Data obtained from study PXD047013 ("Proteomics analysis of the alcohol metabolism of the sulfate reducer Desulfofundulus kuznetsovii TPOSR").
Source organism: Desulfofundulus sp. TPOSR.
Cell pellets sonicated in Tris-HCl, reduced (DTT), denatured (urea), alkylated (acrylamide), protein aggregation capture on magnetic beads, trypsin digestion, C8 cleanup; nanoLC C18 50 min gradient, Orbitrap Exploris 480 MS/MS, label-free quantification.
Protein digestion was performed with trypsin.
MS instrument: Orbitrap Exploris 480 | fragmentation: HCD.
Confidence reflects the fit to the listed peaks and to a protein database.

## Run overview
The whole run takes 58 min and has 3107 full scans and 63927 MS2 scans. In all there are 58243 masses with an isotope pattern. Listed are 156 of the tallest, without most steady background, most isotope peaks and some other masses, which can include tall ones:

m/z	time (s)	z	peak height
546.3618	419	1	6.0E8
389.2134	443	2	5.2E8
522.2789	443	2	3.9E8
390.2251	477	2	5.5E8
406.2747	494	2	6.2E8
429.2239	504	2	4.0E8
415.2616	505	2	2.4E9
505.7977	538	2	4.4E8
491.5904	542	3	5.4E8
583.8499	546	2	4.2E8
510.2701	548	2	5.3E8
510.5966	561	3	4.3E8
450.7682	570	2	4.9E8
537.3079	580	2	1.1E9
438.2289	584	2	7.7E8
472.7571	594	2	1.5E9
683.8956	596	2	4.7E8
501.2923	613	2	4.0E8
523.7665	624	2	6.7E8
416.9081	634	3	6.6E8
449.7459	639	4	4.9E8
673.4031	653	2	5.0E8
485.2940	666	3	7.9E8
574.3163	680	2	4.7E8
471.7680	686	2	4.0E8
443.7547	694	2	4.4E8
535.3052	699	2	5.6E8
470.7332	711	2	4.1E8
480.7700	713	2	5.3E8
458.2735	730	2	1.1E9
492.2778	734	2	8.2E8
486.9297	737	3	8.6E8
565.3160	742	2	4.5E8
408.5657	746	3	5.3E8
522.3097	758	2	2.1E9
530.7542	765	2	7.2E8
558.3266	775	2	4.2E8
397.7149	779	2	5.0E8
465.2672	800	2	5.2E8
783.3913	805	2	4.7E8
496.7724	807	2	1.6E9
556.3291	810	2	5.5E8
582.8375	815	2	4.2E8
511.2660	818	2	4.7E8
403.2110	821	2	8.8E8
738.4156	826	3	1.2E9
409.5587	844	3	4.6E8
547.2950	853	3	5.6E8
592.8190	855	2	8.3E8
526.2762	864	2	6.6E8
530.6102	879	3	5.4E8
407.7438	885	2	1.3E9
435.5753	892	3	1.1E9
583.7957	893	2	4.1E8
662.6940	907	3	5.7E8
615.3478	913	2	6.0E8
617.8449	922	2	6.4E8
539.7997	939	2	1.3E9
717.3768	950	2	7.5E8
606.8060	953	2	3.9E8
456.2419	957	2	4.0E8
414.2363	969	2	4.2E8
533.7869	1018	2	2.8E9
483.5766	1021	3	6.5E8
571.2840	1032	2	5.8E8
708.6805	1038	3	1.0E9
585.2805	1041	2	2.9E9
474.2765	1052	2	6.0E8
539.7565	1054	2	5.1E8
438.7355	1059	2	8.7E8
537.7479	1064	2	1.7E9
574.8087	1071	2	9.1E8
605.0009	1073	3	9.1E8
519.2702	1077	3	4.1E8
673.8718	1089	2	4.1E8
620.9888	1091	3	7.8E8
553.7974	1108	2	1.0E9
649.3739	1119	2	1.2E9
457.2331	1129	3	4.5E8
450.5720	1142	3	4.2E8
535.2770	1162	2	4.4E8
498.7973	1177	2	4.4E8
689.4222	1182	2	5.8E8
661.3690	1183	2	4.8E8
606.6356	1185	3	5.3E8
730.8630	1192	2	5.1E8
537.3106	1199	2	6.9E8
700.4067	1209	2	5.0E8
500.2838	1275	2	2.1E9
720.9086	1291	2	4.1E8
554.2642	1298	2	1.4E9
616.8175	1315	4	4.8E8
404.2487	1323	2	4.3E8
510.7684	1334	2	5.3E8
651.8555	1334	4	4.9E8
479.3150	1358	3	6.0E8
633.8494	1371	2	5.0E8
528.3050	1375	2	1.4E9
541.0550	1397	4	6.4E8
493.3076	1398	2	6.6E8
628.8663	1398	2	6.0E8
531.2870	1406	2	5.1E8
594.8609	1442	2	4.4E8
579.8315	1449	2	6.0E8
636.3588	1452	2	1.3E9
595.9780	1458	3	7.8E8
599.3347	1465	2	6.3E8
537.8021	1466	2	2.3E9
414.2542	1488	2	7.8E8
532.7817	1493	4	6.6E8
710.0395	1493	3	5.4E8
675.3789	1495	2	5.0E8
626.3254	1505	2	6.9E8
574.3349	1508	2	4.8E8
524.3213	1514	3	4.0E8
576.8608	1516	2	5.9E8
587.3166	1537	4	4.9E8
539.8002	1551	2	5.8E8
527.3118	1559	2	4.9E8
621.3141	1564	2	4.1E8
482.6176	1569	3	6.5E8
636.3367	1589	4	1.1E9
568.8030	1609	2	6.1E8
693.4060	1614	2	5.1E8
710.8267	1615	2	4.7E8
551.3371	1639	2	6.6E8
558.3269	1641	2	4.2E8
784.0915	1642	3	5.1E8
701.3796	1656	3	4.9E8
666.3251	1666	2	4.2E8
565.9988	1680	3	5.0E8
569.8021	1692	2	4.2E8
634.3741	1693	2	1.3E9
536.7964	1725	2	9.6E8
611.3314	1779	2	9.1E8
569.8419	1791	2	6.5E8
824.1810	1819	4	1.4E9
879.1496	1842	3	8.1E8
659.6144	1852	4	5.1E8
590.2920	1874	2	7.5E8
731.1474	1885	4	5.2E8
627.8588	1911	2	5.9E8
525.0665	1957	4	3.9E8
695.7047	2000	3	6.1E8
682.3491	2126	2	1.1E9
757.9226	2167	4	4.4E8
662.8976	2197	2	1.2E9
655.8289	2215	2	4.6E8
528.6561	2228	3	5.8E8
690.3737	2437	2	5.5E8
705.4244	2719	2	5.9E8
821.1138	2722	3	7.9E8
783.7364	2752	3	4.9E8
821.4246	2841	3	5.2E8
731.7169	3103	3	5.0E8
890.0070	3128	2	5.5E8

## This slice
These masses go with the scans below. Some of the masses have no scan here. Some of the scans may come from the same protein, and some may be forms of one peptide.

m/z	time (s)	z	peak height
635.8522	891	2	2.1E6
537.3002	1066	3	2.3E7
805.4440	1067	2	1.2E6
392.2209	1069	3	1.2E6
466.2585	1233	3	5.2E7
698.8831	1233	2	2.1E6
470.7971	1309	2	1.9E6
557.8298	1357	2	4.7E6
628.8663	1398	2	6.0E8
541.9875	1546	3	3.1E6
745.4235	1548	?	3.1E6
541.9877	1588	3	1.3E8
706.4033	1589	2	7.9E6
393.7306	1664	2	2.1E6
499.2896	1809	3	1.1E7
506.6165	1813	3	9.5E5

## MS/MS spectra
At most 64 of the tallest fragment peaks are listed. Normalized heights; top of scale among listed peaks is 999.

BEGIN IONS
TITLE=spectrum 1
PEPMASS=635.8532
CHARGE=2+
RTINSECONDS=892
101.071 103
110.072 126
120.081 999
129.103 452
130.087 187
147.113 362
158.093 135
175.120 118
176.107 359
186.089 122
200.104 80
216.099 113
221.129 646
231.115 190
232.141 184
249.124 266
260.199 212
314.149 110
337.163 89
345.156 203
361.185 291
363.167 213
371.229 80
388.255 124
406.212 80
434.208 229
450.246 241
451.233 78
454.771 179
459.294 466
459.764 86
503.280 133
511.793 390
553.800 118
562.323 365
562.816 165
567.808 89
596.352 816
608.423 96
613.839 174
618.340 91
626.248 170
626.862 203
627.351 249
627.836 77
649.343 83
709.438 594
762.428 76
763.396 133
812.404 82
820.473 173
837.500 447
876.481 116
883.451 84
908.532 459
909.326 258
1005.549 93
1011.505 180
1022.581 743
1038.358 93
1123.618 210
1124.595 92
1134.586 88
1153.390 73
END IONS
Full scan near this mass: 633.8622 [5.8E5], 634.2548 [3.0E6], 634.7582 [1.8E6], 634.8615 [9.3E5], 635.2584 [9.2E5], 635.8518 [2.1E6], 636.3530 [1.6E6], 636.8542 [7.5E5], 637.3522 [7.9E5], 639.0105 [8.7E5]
Leading candidate: FTNAQIHAQIK (secure, 99%)
Ions assigned: 147.113 (y1), 260.199 (y2), 388.255 (y3), 459.294 (y4), 596.352 (y5), 709.438 (y6), 837.500 (y7), 908.532 (y8), 454.771 (y8²⁺), 1022.581 (y9), 511.793 (y9²⁺), 1123.618 (y10), 562.323 (y10²⁺), 249.124 (b2), 363.167 (b3), 434.208 (b4), 812.404 (b7), 883.451 (b8), 1011.505 (b9), 1124.595 (b10), 129.103 (y1-H2O), 130.087 (y1-NH3), 371.229 (y3-NH3), 820.473 (y7-NH3), 1005.549 (y9-NH3), 503.280 (y9-NH3²⁺), 231.115 (b2-H2O), 345.156 (b3-H2O), 553.800 (b10-H2O²⁺), 221.129 (a2), 406.212 (a4), 158.093 (internal NA-CO), 186.089 (internal NA), 200.104 (internal AQ), 216.099 (internal TN), 314.149 (internal NAQ), 337.163 (internal HAQ), 450.246 (internal AQIH), 101.071 (Q immonium), 110.072 (H immonium), 120.081 (F immonium)

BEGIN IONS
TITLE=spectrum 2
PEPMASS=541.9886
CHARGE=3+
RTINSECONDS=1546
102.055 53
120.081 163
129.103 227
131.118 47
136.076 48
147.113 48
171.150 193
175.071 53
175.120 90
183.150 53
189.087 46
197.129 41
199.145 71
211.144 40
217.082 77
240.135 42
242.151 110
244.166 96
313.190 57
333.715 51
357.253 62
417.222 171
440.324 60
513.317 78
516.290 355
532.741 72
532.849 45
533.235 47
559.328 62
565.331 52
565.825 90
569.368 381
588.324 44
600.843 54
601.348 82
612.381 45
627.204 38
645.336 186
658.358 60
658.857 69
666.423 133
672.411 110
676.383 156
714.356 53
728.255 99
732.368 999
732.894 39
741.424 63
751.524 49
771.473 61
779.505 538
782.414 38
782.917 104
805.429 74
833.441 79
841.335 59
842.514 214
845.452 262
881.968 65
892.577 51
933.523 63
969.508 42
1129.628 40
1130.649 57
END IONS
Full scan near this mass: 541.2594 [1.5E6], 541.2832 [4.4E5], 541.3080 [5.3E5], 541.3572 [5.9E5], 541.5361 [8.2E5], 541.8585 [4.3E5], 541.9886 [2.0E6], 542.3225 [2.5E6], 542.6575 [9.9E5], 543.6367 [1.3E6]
Leading candidate: KVIVEPLISEVNQR (secure, 99%)
Ions assigned: 175.120 (y1), 417.222 (y3), 516.290 (y4), 645.336 (y5), 732.368 (y6), 845.452 (y7), 440.324 (b4), 569.368 (b5), 666.423 (b6), 333.715 (b6²⁺), 779.505 (b7), 714.356 (y6-H2O), 211.144 (b2-NH3), 189.087 (internal SE-CO), 217.082 (internal SE), 102.055 (E immonium)

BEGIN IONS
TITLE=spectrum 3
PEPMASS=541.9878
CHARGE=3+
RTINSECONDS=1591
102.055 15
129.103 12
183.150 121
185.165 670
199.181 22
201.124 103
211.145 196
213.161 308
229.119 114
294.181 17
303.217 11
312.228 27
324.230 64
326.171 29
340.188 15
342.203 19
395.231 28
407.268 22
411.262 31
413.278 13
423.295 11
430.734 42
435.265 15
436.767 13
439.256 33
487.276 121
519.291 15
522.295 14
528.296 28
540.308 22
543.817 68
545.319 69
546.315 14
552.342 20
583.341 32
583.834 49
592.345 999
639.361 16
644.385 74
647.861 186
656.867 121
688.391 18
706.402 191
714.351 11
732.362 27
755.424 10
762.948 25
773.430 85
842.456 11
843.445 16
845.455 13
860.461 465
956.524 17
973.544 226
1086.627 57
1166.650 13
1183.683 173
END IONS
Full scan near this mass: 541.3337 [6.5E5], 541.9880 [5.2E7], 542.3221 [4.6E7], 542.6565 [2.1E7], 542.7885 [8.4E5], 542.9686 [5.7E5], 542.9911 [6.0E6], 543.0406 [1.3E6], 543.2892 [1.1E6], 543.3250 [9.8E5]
Leading candidate: VIVEPLISEVNQRK (secure, 99%)
Ions assigned: 303.217 (y2), 545.319 (y4), 644.385 (y5), 773.430 (y6), 860.461 (y7), 430.734 (y7²⁺), 973.544 (y8), 487.276 (y8²⁺), 1086.627 (y9), 543.817 (y9²⁺), 1183.683 (y10), 592.345 (y10²⁺), 656.867 (y11²⁺), 706.402 (y12²⁺), 762.948 (y13²⁺), 213.161 (b2), 312.228 (b3), 129.103 (y1-H2O), 528.296 (y4-NH3), 755.424 (y6-H2O), 842.456 (y7-H2O), 956.524 (y8-NH3), 1166.650 (y10-NH3), 583.341 (y10-H2O²⁺), 583.834 (y10-NH3²⁺), 647.861 (y11-H2O²⁺), 185.165 (a2), 183.150 (internal PL-CO), 201.124 (internal IS), 211.145 (internal PL), 229.119 (internal VE), 324.230 (internal PLI), 326.171 (internal VEP), 340.188 (internal EPL), 342.203 (internal IVE), 411.262 (internal PLIS), 439.256 (internal IVEP), 540.308 (internal PLISE), 102.055 (E immonium)

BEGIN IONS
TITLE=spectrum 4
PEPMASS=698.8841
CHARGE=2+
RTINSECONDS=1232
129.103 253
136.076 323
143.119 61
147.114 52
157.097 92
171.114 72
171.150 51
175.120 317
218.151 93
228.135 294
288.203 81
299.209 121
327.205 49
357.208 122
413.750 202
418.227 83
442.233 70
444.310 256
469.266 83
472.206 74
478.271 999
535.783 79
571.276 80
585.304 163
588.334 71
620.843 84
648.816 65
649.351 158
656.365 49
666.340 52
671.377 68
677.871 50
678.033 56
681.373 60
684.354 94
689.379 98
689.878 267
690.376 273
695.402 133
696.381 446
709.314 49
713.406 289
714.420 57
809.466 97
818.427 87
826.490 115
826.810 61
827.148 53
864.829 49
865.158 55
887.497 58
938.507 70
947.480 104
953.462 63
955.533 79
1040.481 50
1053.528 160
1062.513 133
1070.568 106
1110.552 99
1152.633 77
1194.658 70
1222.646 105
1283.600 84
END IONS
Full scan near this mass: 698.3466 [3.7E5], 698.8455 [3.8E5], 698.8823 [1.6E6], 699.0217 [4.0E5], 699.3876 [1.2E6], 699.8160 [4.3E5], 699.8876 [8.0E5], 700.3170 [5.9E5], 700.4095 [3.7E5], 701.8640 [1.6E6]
Leading candidate: VGAVDELPGDRLR (secure, 99%)
Ions assigned: 175.120 (y1), 288.203 (y2), 444.310 (y3), 713.406 (y6), 357.208 (y6²⁺), 826.490 (y7), 413.750 (y7²⁺), 955.533 (y8), 478.271 (y8²⁺), 1070.568 (y9), 535.783 (y9²⁺), 620.843 (y11²⁺), 649.351 (y12²⁺), 157.097 (b2), 228.135 (b3), 327.205 (b4), 442.233 (b5), 571.276 (b6), 684.354 (b7), 953.462 (b10), 1222.646 (b12), 695.402 (y6-H2O), 696.381 (y6-NH3), 809.466 (y7-NH3), 938.507 (y8-NH3), 469.266 (y8-H2O²⁺), 1053.528 (y9-NH3), 666.340 (b7-H2O), 129.103 (a2), 299.209 (a4), 656.365 (a7), 1194.658 (a12), 689.878 (prec-H2O²⁺), 690.376 (prec-NH3²⁺), 143.119 (internal AV-CO), 171.114 (internal AV)

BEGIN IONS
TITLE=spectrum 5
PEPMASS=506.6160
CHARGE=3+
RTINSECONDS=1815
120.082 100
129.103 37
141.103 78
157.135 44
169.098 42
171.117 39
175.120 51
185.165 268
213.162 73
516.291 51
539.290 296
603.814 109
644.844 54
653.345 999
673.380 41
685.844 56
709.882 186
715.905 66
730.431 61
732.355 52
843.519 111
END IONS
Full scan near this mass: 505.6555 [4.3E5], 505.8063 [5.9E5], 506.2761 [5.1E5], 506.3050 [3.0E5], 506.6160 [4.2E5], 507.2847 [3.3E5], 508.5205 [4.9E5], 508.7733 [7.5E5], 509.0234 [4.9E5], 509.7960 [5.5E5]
Relative to scan 3, the neutral mass is about 106.12 Da lighter. Recurring here: that scan's b2. Moved by the same mass, divided by the ion's charge: scan 3's y11²⁺ to 603.814 (y10²⁺ here), y12²⁺ to 653.345 (y11²⁺ here), y13²⁺ to 709.882 (y12²⁺ here).
Leading candidate: VIVEPLISEVNQR plus a sodium ion in place of a proton (+21.982 Da), site not determined (probable, 90%)
Ions assigned: 175.120 (y1), 516.291 (y4), 732.355 (y6), 603.814 (y10²⁺), 653.345 (y11²⁺), 709.882 (y12²⁺), 213.162 (b2), 673.380 (b6), 185.165 (a2)

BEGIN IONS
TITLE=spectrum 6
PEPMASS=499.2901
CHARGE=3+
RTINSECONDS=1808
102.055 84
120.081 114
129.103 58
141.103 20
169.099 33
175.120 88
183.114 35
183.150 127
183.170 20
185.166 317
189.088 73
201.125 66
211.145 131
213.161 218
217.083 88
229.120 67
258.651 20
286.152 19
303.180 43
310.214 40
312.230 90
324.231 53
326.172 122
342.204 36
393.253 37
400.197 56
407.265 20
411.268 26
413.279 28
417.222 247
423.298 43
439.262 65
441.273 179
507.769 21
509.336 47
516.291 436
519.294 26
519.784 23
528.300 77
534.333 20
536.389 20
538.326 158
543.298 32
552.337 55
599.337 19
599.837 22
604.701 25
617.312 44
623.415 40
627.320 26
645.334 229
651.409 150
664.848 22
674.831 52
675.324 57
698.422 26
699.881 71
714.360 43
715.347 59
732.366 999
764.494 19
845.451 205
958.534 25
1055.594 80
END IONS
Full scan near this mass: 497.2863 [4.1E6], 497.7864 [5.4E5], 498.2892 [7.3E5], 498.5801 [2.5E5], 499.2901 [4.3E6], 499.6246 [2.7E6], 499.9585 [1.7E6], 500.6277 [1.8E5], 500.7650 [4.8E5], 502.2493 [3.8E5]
Against scan 5, this peptide measures about 21.98 Da lighter. The peaks in common include scan 5's b2, y1, y4 and y6. Shifted by that mass: that scan's b6 to 651.409.
Leading candidate: VIVEPLISEVNQR (secure, 99%)
Ions assigned: 175.120 (y1), 303.180 (y2), 417.222 (y3), 516.291 (y4), 258.651 (y4²⁺), 645.334 (y5), 732.366 (y6), 845.451 (y7), 958.534 (y8), 1055.594 (y9), 528.300 (y9²⁺), 213.161 (b2), 312.230 (b3), 441.273 (b4), 538.326 (b5), 651.409 (b6), 764.494 (b7), 286.152 (y2-NH3), 400.197 (y3-NH3), 627.320 (y5-H2O), 714.360 (y6-H2O), 715.347 (y6-NH3), 519.294 (y9-H2O²⁺), 519.784 (y9-NH3²⁺), 185.166 (a2), 413.279 (a4), 623.415 (a6), 183.114 (internal IS-H2O), 183.150 (internal PL-CO), 189.088 (internal SE-CO), 201.125 (internal IS), 211.145 (internal PL), 217.083 (internal SE), 229.120 (internal VE), 324.231 (internal PLI), 326.172 (internal VEP), 342.204 (internal IVE), 102.055 (E immonium)

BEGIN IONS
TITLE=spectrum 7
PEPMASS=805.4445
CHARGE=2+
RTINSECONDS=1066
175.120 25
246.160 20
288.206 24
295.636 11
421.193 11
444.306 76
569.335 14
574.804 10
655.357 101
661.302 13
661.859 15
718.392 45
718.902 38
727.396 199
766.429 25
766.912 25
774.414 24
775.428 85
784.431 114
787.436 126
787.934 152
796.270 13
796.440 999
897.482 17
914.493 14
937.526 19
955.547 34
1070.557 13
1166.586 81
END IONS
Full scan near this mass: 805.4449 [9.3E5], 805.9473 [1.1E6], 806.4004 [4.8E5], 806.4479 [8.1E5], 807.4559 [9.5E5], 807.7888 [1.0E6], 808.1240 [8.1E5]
Compared with scan 4, this peptide measures about 213.12 Da heavier. The peaks in common include scan 4's y1, y2, y3, y8 and y9. Moved by the same mass: that scan's b5 to 655.357 (b7 here), b7 to 897.482 (b9 here), b10 to 1166.586 (b12 here).
Leading candidate: GRVGAVDELPGDRLR (probable, 90%)
Ions assigned: 175.120 (y1), 288.206 (y2), 444.306 (y3), 955.547 (y8), 1070.557 (y9), 655.357 (b7), 897.482 (b9), 1166.586 (b12), 661.859 (b13²⁺), 718.392 (b14²⁺), 937.526 (y8-H2O), 796.440 (prec-H2O²⁺)

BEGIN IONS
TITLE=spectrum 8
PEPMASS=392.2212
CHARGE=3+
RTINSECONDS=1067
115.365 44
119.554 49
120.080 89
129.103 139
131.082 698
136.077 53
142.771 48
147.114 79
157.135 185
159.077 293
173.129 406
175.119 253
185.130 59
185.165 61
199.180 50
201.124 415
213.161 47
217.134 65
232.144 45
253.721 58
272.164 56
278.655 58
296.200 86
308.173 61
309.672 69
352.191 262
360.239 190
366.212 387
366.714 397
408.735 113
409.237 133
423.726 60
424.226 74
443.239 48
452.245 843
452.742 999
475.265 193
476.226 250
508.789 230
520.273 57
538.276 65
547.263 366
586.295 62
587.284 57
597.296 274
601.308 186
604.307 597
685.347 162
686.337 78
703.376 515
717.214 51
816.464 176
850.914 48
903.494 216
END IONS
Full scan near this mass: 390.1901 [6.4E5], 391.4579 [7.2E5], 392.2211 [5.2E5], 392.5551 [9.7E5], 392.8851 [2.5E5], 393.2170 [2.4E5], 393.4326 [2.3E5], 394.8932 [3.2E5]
Leading candidate: SAISLVEDKGR (secure, 99%)
Ions assigned: 175.119 (y1), 232.144 (y2), 360.239 (y3), 475.265 (y4), 604.307 (y5), 703.376 (y6), 352.191 (y6²⁺), 816.464 (y7), 408.735 (y7²⁺), 903.494 (y8), 452.245 (y8²⁺), 508.789 (y9²⁺), 159.077 (b2), 272.164 (b3), 586.295 (y5-H2O), 587.284 (y5-NH3), 443.239 (y8-H2O²⁺), 131.082 (a2), 157.135 (internal AI-CO), 173.129 (internal IS-CO), 185.130 (internal AI), 185.165 (internal LV-CO), 201.124 (internal IS), 213.161 (internal LV)

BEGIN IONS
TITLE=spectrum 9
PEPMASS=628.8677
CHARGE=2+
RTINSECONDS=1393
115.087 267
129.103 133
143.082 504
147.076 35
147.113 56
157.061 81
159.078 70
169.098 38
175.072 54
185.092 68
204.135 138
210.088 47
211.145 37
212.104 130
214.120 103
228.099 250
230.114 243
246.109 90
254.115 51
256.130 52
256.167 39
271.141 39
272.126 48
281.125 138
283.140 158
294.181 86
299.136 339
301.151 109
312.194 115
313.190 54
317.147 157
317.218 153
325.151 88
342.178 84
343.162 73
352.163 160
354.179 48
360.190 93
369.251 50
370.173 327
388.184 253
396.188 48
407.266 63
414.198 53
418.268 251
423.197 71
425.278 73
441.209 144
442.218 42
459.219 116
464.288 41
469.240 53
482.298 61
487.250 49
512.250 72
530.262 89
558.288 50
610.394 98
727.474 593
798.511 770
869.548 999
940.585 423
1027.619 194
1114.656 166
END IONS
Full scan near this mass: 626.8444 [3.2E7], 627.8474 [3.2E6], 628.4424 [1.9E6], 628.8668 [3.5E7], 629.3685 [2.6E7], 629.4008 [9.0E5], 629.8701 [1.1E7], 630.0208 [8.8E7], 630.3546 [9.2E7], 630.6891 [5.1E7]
Leading candidate: AASSAAAVPLTLGK (secure, 99%)
Ions assigned: 147.113 (y1), 204.135 (y2), 317.218 (y3), 418.268 (y4), 727.474 (y7), 798.511 (y8), 869.548 (y9), 940.585 (y10), 1027.619 (y11), 1114.656 (y12), 143.082 (b2), 230.114 (b3), 317.147 (b4), 388.184 (b5), 459.219 (b6), 530.262 (b7), 129.103 (y1-H2O), 610.394 (y6-H2O), 212.104 (b3-H2O), 299.136 (b4-H2O), 370.173 (b5-H2O), 441.209 (b6-H2O), 512.250 (b7-H2O), 115.087 (a2), 360.190 (a5), 147.076 (internal SS-CO), 157.061 (internal SS-H2O), 159.078 (internal AS), 175.072 (internal SS), 211.145 (internal PL), 214.120 (internal AAA), 228.099 (internal ASS-H2O), 246.109 (internal ASS), 294.181 (internal PLT-H2O), 301.151 (internal SAAA), 312.194 (internal PLT), 313.190 (internal AAAV), 425.278 (internal PLTL), 482.298 (internal PLTLG)

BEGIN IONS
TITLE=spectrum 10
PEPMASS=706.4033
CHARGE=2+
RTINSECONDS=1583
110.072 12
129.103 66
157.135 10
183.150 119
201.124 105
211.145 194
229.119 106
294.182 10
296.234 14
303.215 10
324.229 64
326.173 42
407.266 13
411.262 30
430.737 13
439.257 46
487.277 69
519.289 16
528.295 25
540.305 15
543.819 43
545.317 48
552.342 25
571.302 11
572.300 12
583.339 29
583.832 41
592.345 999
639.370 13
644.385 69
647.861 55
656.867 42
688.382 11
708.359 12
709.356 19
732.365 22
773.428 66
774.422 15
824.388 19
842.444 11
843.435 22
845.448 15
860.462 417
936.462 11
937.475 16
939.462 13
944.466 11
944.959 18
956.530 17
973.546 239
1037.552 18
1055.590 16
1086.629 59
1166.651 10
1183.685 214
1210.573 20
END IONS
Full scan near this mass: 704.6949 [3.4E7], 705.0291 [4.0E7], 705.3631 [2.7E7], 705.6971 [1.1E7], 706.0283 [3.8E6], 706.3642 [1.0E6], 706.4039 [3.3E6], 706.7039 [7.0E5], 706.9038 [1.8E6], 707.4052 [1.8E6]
Against scan 3, this peptide measures about 212.15 Da lighter. The two peak together, so the shorter may have broken off the longer in the ion source. Shared peaks include that scan's y7²⁺, y8, y8²⁺, y9, y9²⁺, y10, y10²⁺ and y11²⁺.
Leading candidate: VEPLISEVNQRK (secure, 99%)
Ions assigned: 303.215 (y2), 545.317 (y4), 644.385 (y5), 773.428 (y6), 860.462 (y7), 430.737 (y7²⁺), 973.546 (y8), 487.277 (y8²⁺), 1086.629 (y9), 543.819 (y9²⁺), 1183.685 (y10), 592.345 (y10²⁺), 656.867 (y11²⁺), 229.119 (b2), 326.173 (b3), 439.257 (b4), 552.342 (b5), 639.370 (b6), 129.103 (y1-H2O), 528.295 (y4-NH3), 842.444 (y7-H2O), 843.435 (y7-NH3), 1166.651 (y10-NH3), 583.339 (y10-H2O²⁺), 583.832 (y10-NH3²⁺), 647.861 (y11-H2O²⁺), 201.124 (a2), 411.262 (a4), 183.150 (internal PL-CO), 211.145 (internal PL), 324.229 (internal PLI), 540.305 (internal PLISE)

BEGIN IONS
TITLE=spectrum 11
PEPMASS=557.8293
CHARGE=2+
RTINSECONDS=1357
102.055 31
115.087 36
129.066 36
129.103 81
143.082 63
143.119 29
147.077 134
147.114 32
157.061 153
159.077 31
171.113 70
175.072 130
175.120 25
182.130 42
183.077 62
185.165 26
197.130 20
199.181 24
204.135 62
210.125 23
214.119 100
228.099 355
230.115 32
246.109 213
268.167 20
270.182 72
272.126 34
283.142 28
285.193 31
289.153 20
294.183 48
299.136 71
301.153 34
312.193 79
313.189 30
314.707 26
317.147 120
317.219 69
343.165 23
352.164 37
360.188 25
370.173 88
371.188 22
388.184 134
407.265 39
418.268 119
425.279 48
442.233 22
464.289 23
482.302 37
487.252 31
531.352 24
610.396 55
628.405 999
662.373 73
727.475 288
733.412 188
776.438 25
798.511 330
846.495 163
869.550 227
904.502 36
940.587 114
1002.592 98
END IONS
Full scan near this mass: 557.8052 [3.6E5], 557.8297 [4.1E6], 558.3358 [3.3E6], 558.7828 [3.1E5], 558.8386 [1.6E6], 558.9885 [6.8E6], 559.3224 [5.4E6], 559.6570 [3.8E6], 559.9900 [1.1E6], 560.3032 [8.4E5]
Compared with scan 9, the neutral mass is about 142.08 Da lighter. Recurring here: that scan's y1, y2, y3, y4, y7, y8, y9 and y10. Shifted by that mass: scan 9's b4 to 175.072 (b2 here), b5 to 246.109 (b3 here), b6 to 317.147 (b4 here), b7 to 388.184 (b5 here).
Leading candidate: SSAAAVPLTLGK (secure, 99%)
Ions assigned: 147.114 (y1), 204.135 (y2), 317.219 (y3), 418.268 (y4), 531.352 (y5), 628.405 (y6), 314.707 (y6²⁺), 727.475 (y7), 798.511 (y8), 869.550 (y9), 940.587 (y10), 175.072 (b2), 246.109 (b3), 317.147 (b4), 388.184 (b5), 487.252 (b6), 129.103 (y1-H2O), 610.396 (y6-H2O), 157.061 (b2-H2O), 228.099 (b3-H2O), 299.136 (b4-H2O), 370.173 (b5-H2O), 147.077 (a2), 289.153 (a4), 360.188 (a5), 115.087 (internal AA-CO), 143.082 (internal AA), 143.119 (internal AV-CO), 159.077 (internal SA), 171.113 (internal AV), 197.130 (internal VP), 214.119 (internal AAA), 230.115 (internal SAA), 268.167 (internal AVP), 294.183 (internal PLT-H2O), 301.153 (internal SAAA), 312.193 (internal PLT), 313.189 (internal AAAV), 425.279 (internal PLTL), 482.302 (internal PLTLG)

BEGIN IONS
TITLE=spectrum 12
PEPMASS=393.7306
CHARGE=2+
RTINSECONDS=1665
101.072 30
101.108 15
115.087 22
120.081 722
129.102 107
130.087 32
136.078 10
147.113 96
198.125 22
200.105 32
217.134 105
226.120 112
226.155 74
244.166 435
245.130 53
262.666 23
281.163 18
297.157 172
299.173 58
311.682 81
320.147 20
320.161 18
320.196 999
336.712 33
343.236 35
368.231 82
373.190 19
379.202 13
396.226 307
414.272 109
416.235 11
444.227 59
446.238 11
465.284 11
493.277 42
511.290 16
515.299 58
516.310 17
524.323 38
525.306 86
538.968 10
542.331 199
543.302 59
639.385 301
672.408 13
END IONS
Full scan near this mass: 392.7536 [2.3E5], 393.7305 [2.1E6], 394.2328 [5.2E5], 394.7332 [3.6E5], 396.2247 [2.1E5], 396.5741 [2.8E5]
Leading candidate: FPQAVPK (secure, 99%)
Ions assigned: 147.113 (y1), 244.166 (y2), 343.236 (y3), 414.272 (y4), 542.331 (y5), 639.385 (y6), 320.196 (y6²⁺), 245.130 (b2), 373.190 (b3), 444.227 (b4), 129.102 (y1-H2O), 130.087 (y1-NH3), 226.155 (y2-H2O), 525.306 (y5-NH3), 311.682 (y6-NH3²⁺), 217.134 (a2), 198.125 (internal PQ-CO), 200.105 (internal QA), 226.120 (internal PQ), 297.157 (internal PQA), 299.173 (internal QAV), 396.226 (internal PQAV), 493.277 (internal PQAVP), 101.072 (Q immonium), 101.108 (K immonium), 120.081 (F immonium)

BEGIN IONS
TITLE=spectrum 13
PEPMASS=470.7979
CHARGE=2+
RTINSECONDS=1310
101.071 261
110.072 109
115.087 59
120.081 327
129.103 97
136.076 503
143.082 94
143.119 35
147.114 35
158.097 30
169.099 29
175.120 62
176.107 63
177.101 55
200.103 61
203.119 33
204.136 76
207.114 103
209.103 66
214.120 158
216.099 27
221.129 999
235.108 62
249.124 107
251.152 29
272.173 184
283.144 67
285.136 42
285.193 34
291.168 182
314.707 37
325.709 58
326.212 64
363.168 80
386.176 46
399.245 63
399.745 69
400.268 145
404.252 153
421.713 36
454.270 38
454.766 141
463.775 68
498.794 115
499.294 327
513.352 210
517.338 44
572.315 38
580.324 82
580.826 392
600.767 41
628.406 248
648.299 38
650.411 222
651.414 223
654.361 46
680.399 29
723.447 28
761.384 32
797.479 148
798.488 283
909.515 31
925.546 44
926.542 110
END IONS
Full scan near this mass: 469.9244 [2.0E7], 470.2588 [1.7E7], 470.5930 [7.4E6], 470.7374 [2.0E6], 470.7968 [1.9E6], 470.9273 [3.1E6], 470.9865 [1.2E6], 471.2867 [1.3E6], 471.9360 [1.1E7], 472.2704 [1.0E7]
Against scan 11, the neutral mass is about 174.06 Da lighter. The peaks in common include that scan's y1, y2, y6 and y6²⁺. Shifted by that mass: that scan's b4 to 143.082 (b2 here), b5 to 214.120 (b3 here).
Leading candidate: AAAVPLTLGK (uncertain, 60%)
Ions assigned: 147.114 (y1), 204.136 (y2), 628.406 (y6), 314.707 (y6²⁺), 143.082 (b2), 214.120 (b3), 129.103 (y1-H2O), 115.087 (a2)

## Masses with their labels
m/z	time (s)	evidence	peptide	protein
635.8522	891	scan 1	FTNAQIHAQIK	Heterodisulfide reductase subunit A (A0A1M6DMM5)
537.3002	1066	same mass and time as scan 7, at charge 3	GRVGAVDELPGDRLR	Heterodisulfide reductase subunit A (A0A1M6DMM5)
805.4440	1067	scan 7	GRVGAVDELPGDRLR	Heterodisulfide reductase subunit A (A0A1M6DMM5)
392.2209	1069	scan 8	SAISLVEDKGR	Heterodisulfide reductase subunit A (A0A1M6DMM5)
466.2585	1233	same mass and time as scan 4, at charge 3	VGAVDELPGDRLR	Heterodisulfide reductase subunit A (A0A1M6DMM5)
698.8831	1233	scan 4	VGAVDELPGDRLR	Heterodisulfide reductase subunit A (A0A1M6DMM5)
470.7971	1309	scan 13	AAAVPLTLGK (uncertain)	Heterodisulfide reductase subunit A (A0A1M6DMM5), if the peptide is right
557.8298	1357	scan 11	SSAAAVPLTLGK	Heterodisulfide reductase subunit A (A0A1M6DMM5)
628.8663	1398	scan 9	AASSAAAVPLTLGK	Heterodisulfide reductase subunit A (A0A1M6DMM5)
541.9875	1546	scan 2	KVIVEPLISEVNQR	Heterodisulfide reductase subunit A (A0A1M6DMM5)
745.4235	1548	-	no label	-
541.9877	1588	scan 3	VIVEPLISEVNQRK	Heterodisulfide reductase subunit A (A0A1M6DMM5)
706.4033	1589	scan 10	VEPLISEVNQRK	Heterodisulfide reductase subunit A (A0A1M6DMM5)
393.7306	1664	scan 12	FPQAVPK	Heterodisulfide reductase subunit A (A0A1M6DMM5)
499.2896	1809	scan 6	VIVEPLISEVNQR	Heterodisulfide reductase subunit A (A0A1M6DMM5)
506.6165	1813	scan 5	VIVEPLISEVNQR with a sodium ion in place of a proton (+21.982 Da); the site is not settled	Heterodisulfide reductase subunit A (A0A1M6DMM5)

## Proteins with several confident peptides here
- Scans 1, 2, 3, 4, 5, 6, 7, 8, 9, 10, 11 and 12: 11 peptides of Heterodisulfide reductase subunit A (SAMN02745219_00975, A0A1M6DMM5, Desulfofundulus thermosubterraneus). These scans cover residues 276-282, 474-488, 574-601, 615-625 and 655-665 of its 669 residues. Scan 13 may belong here too.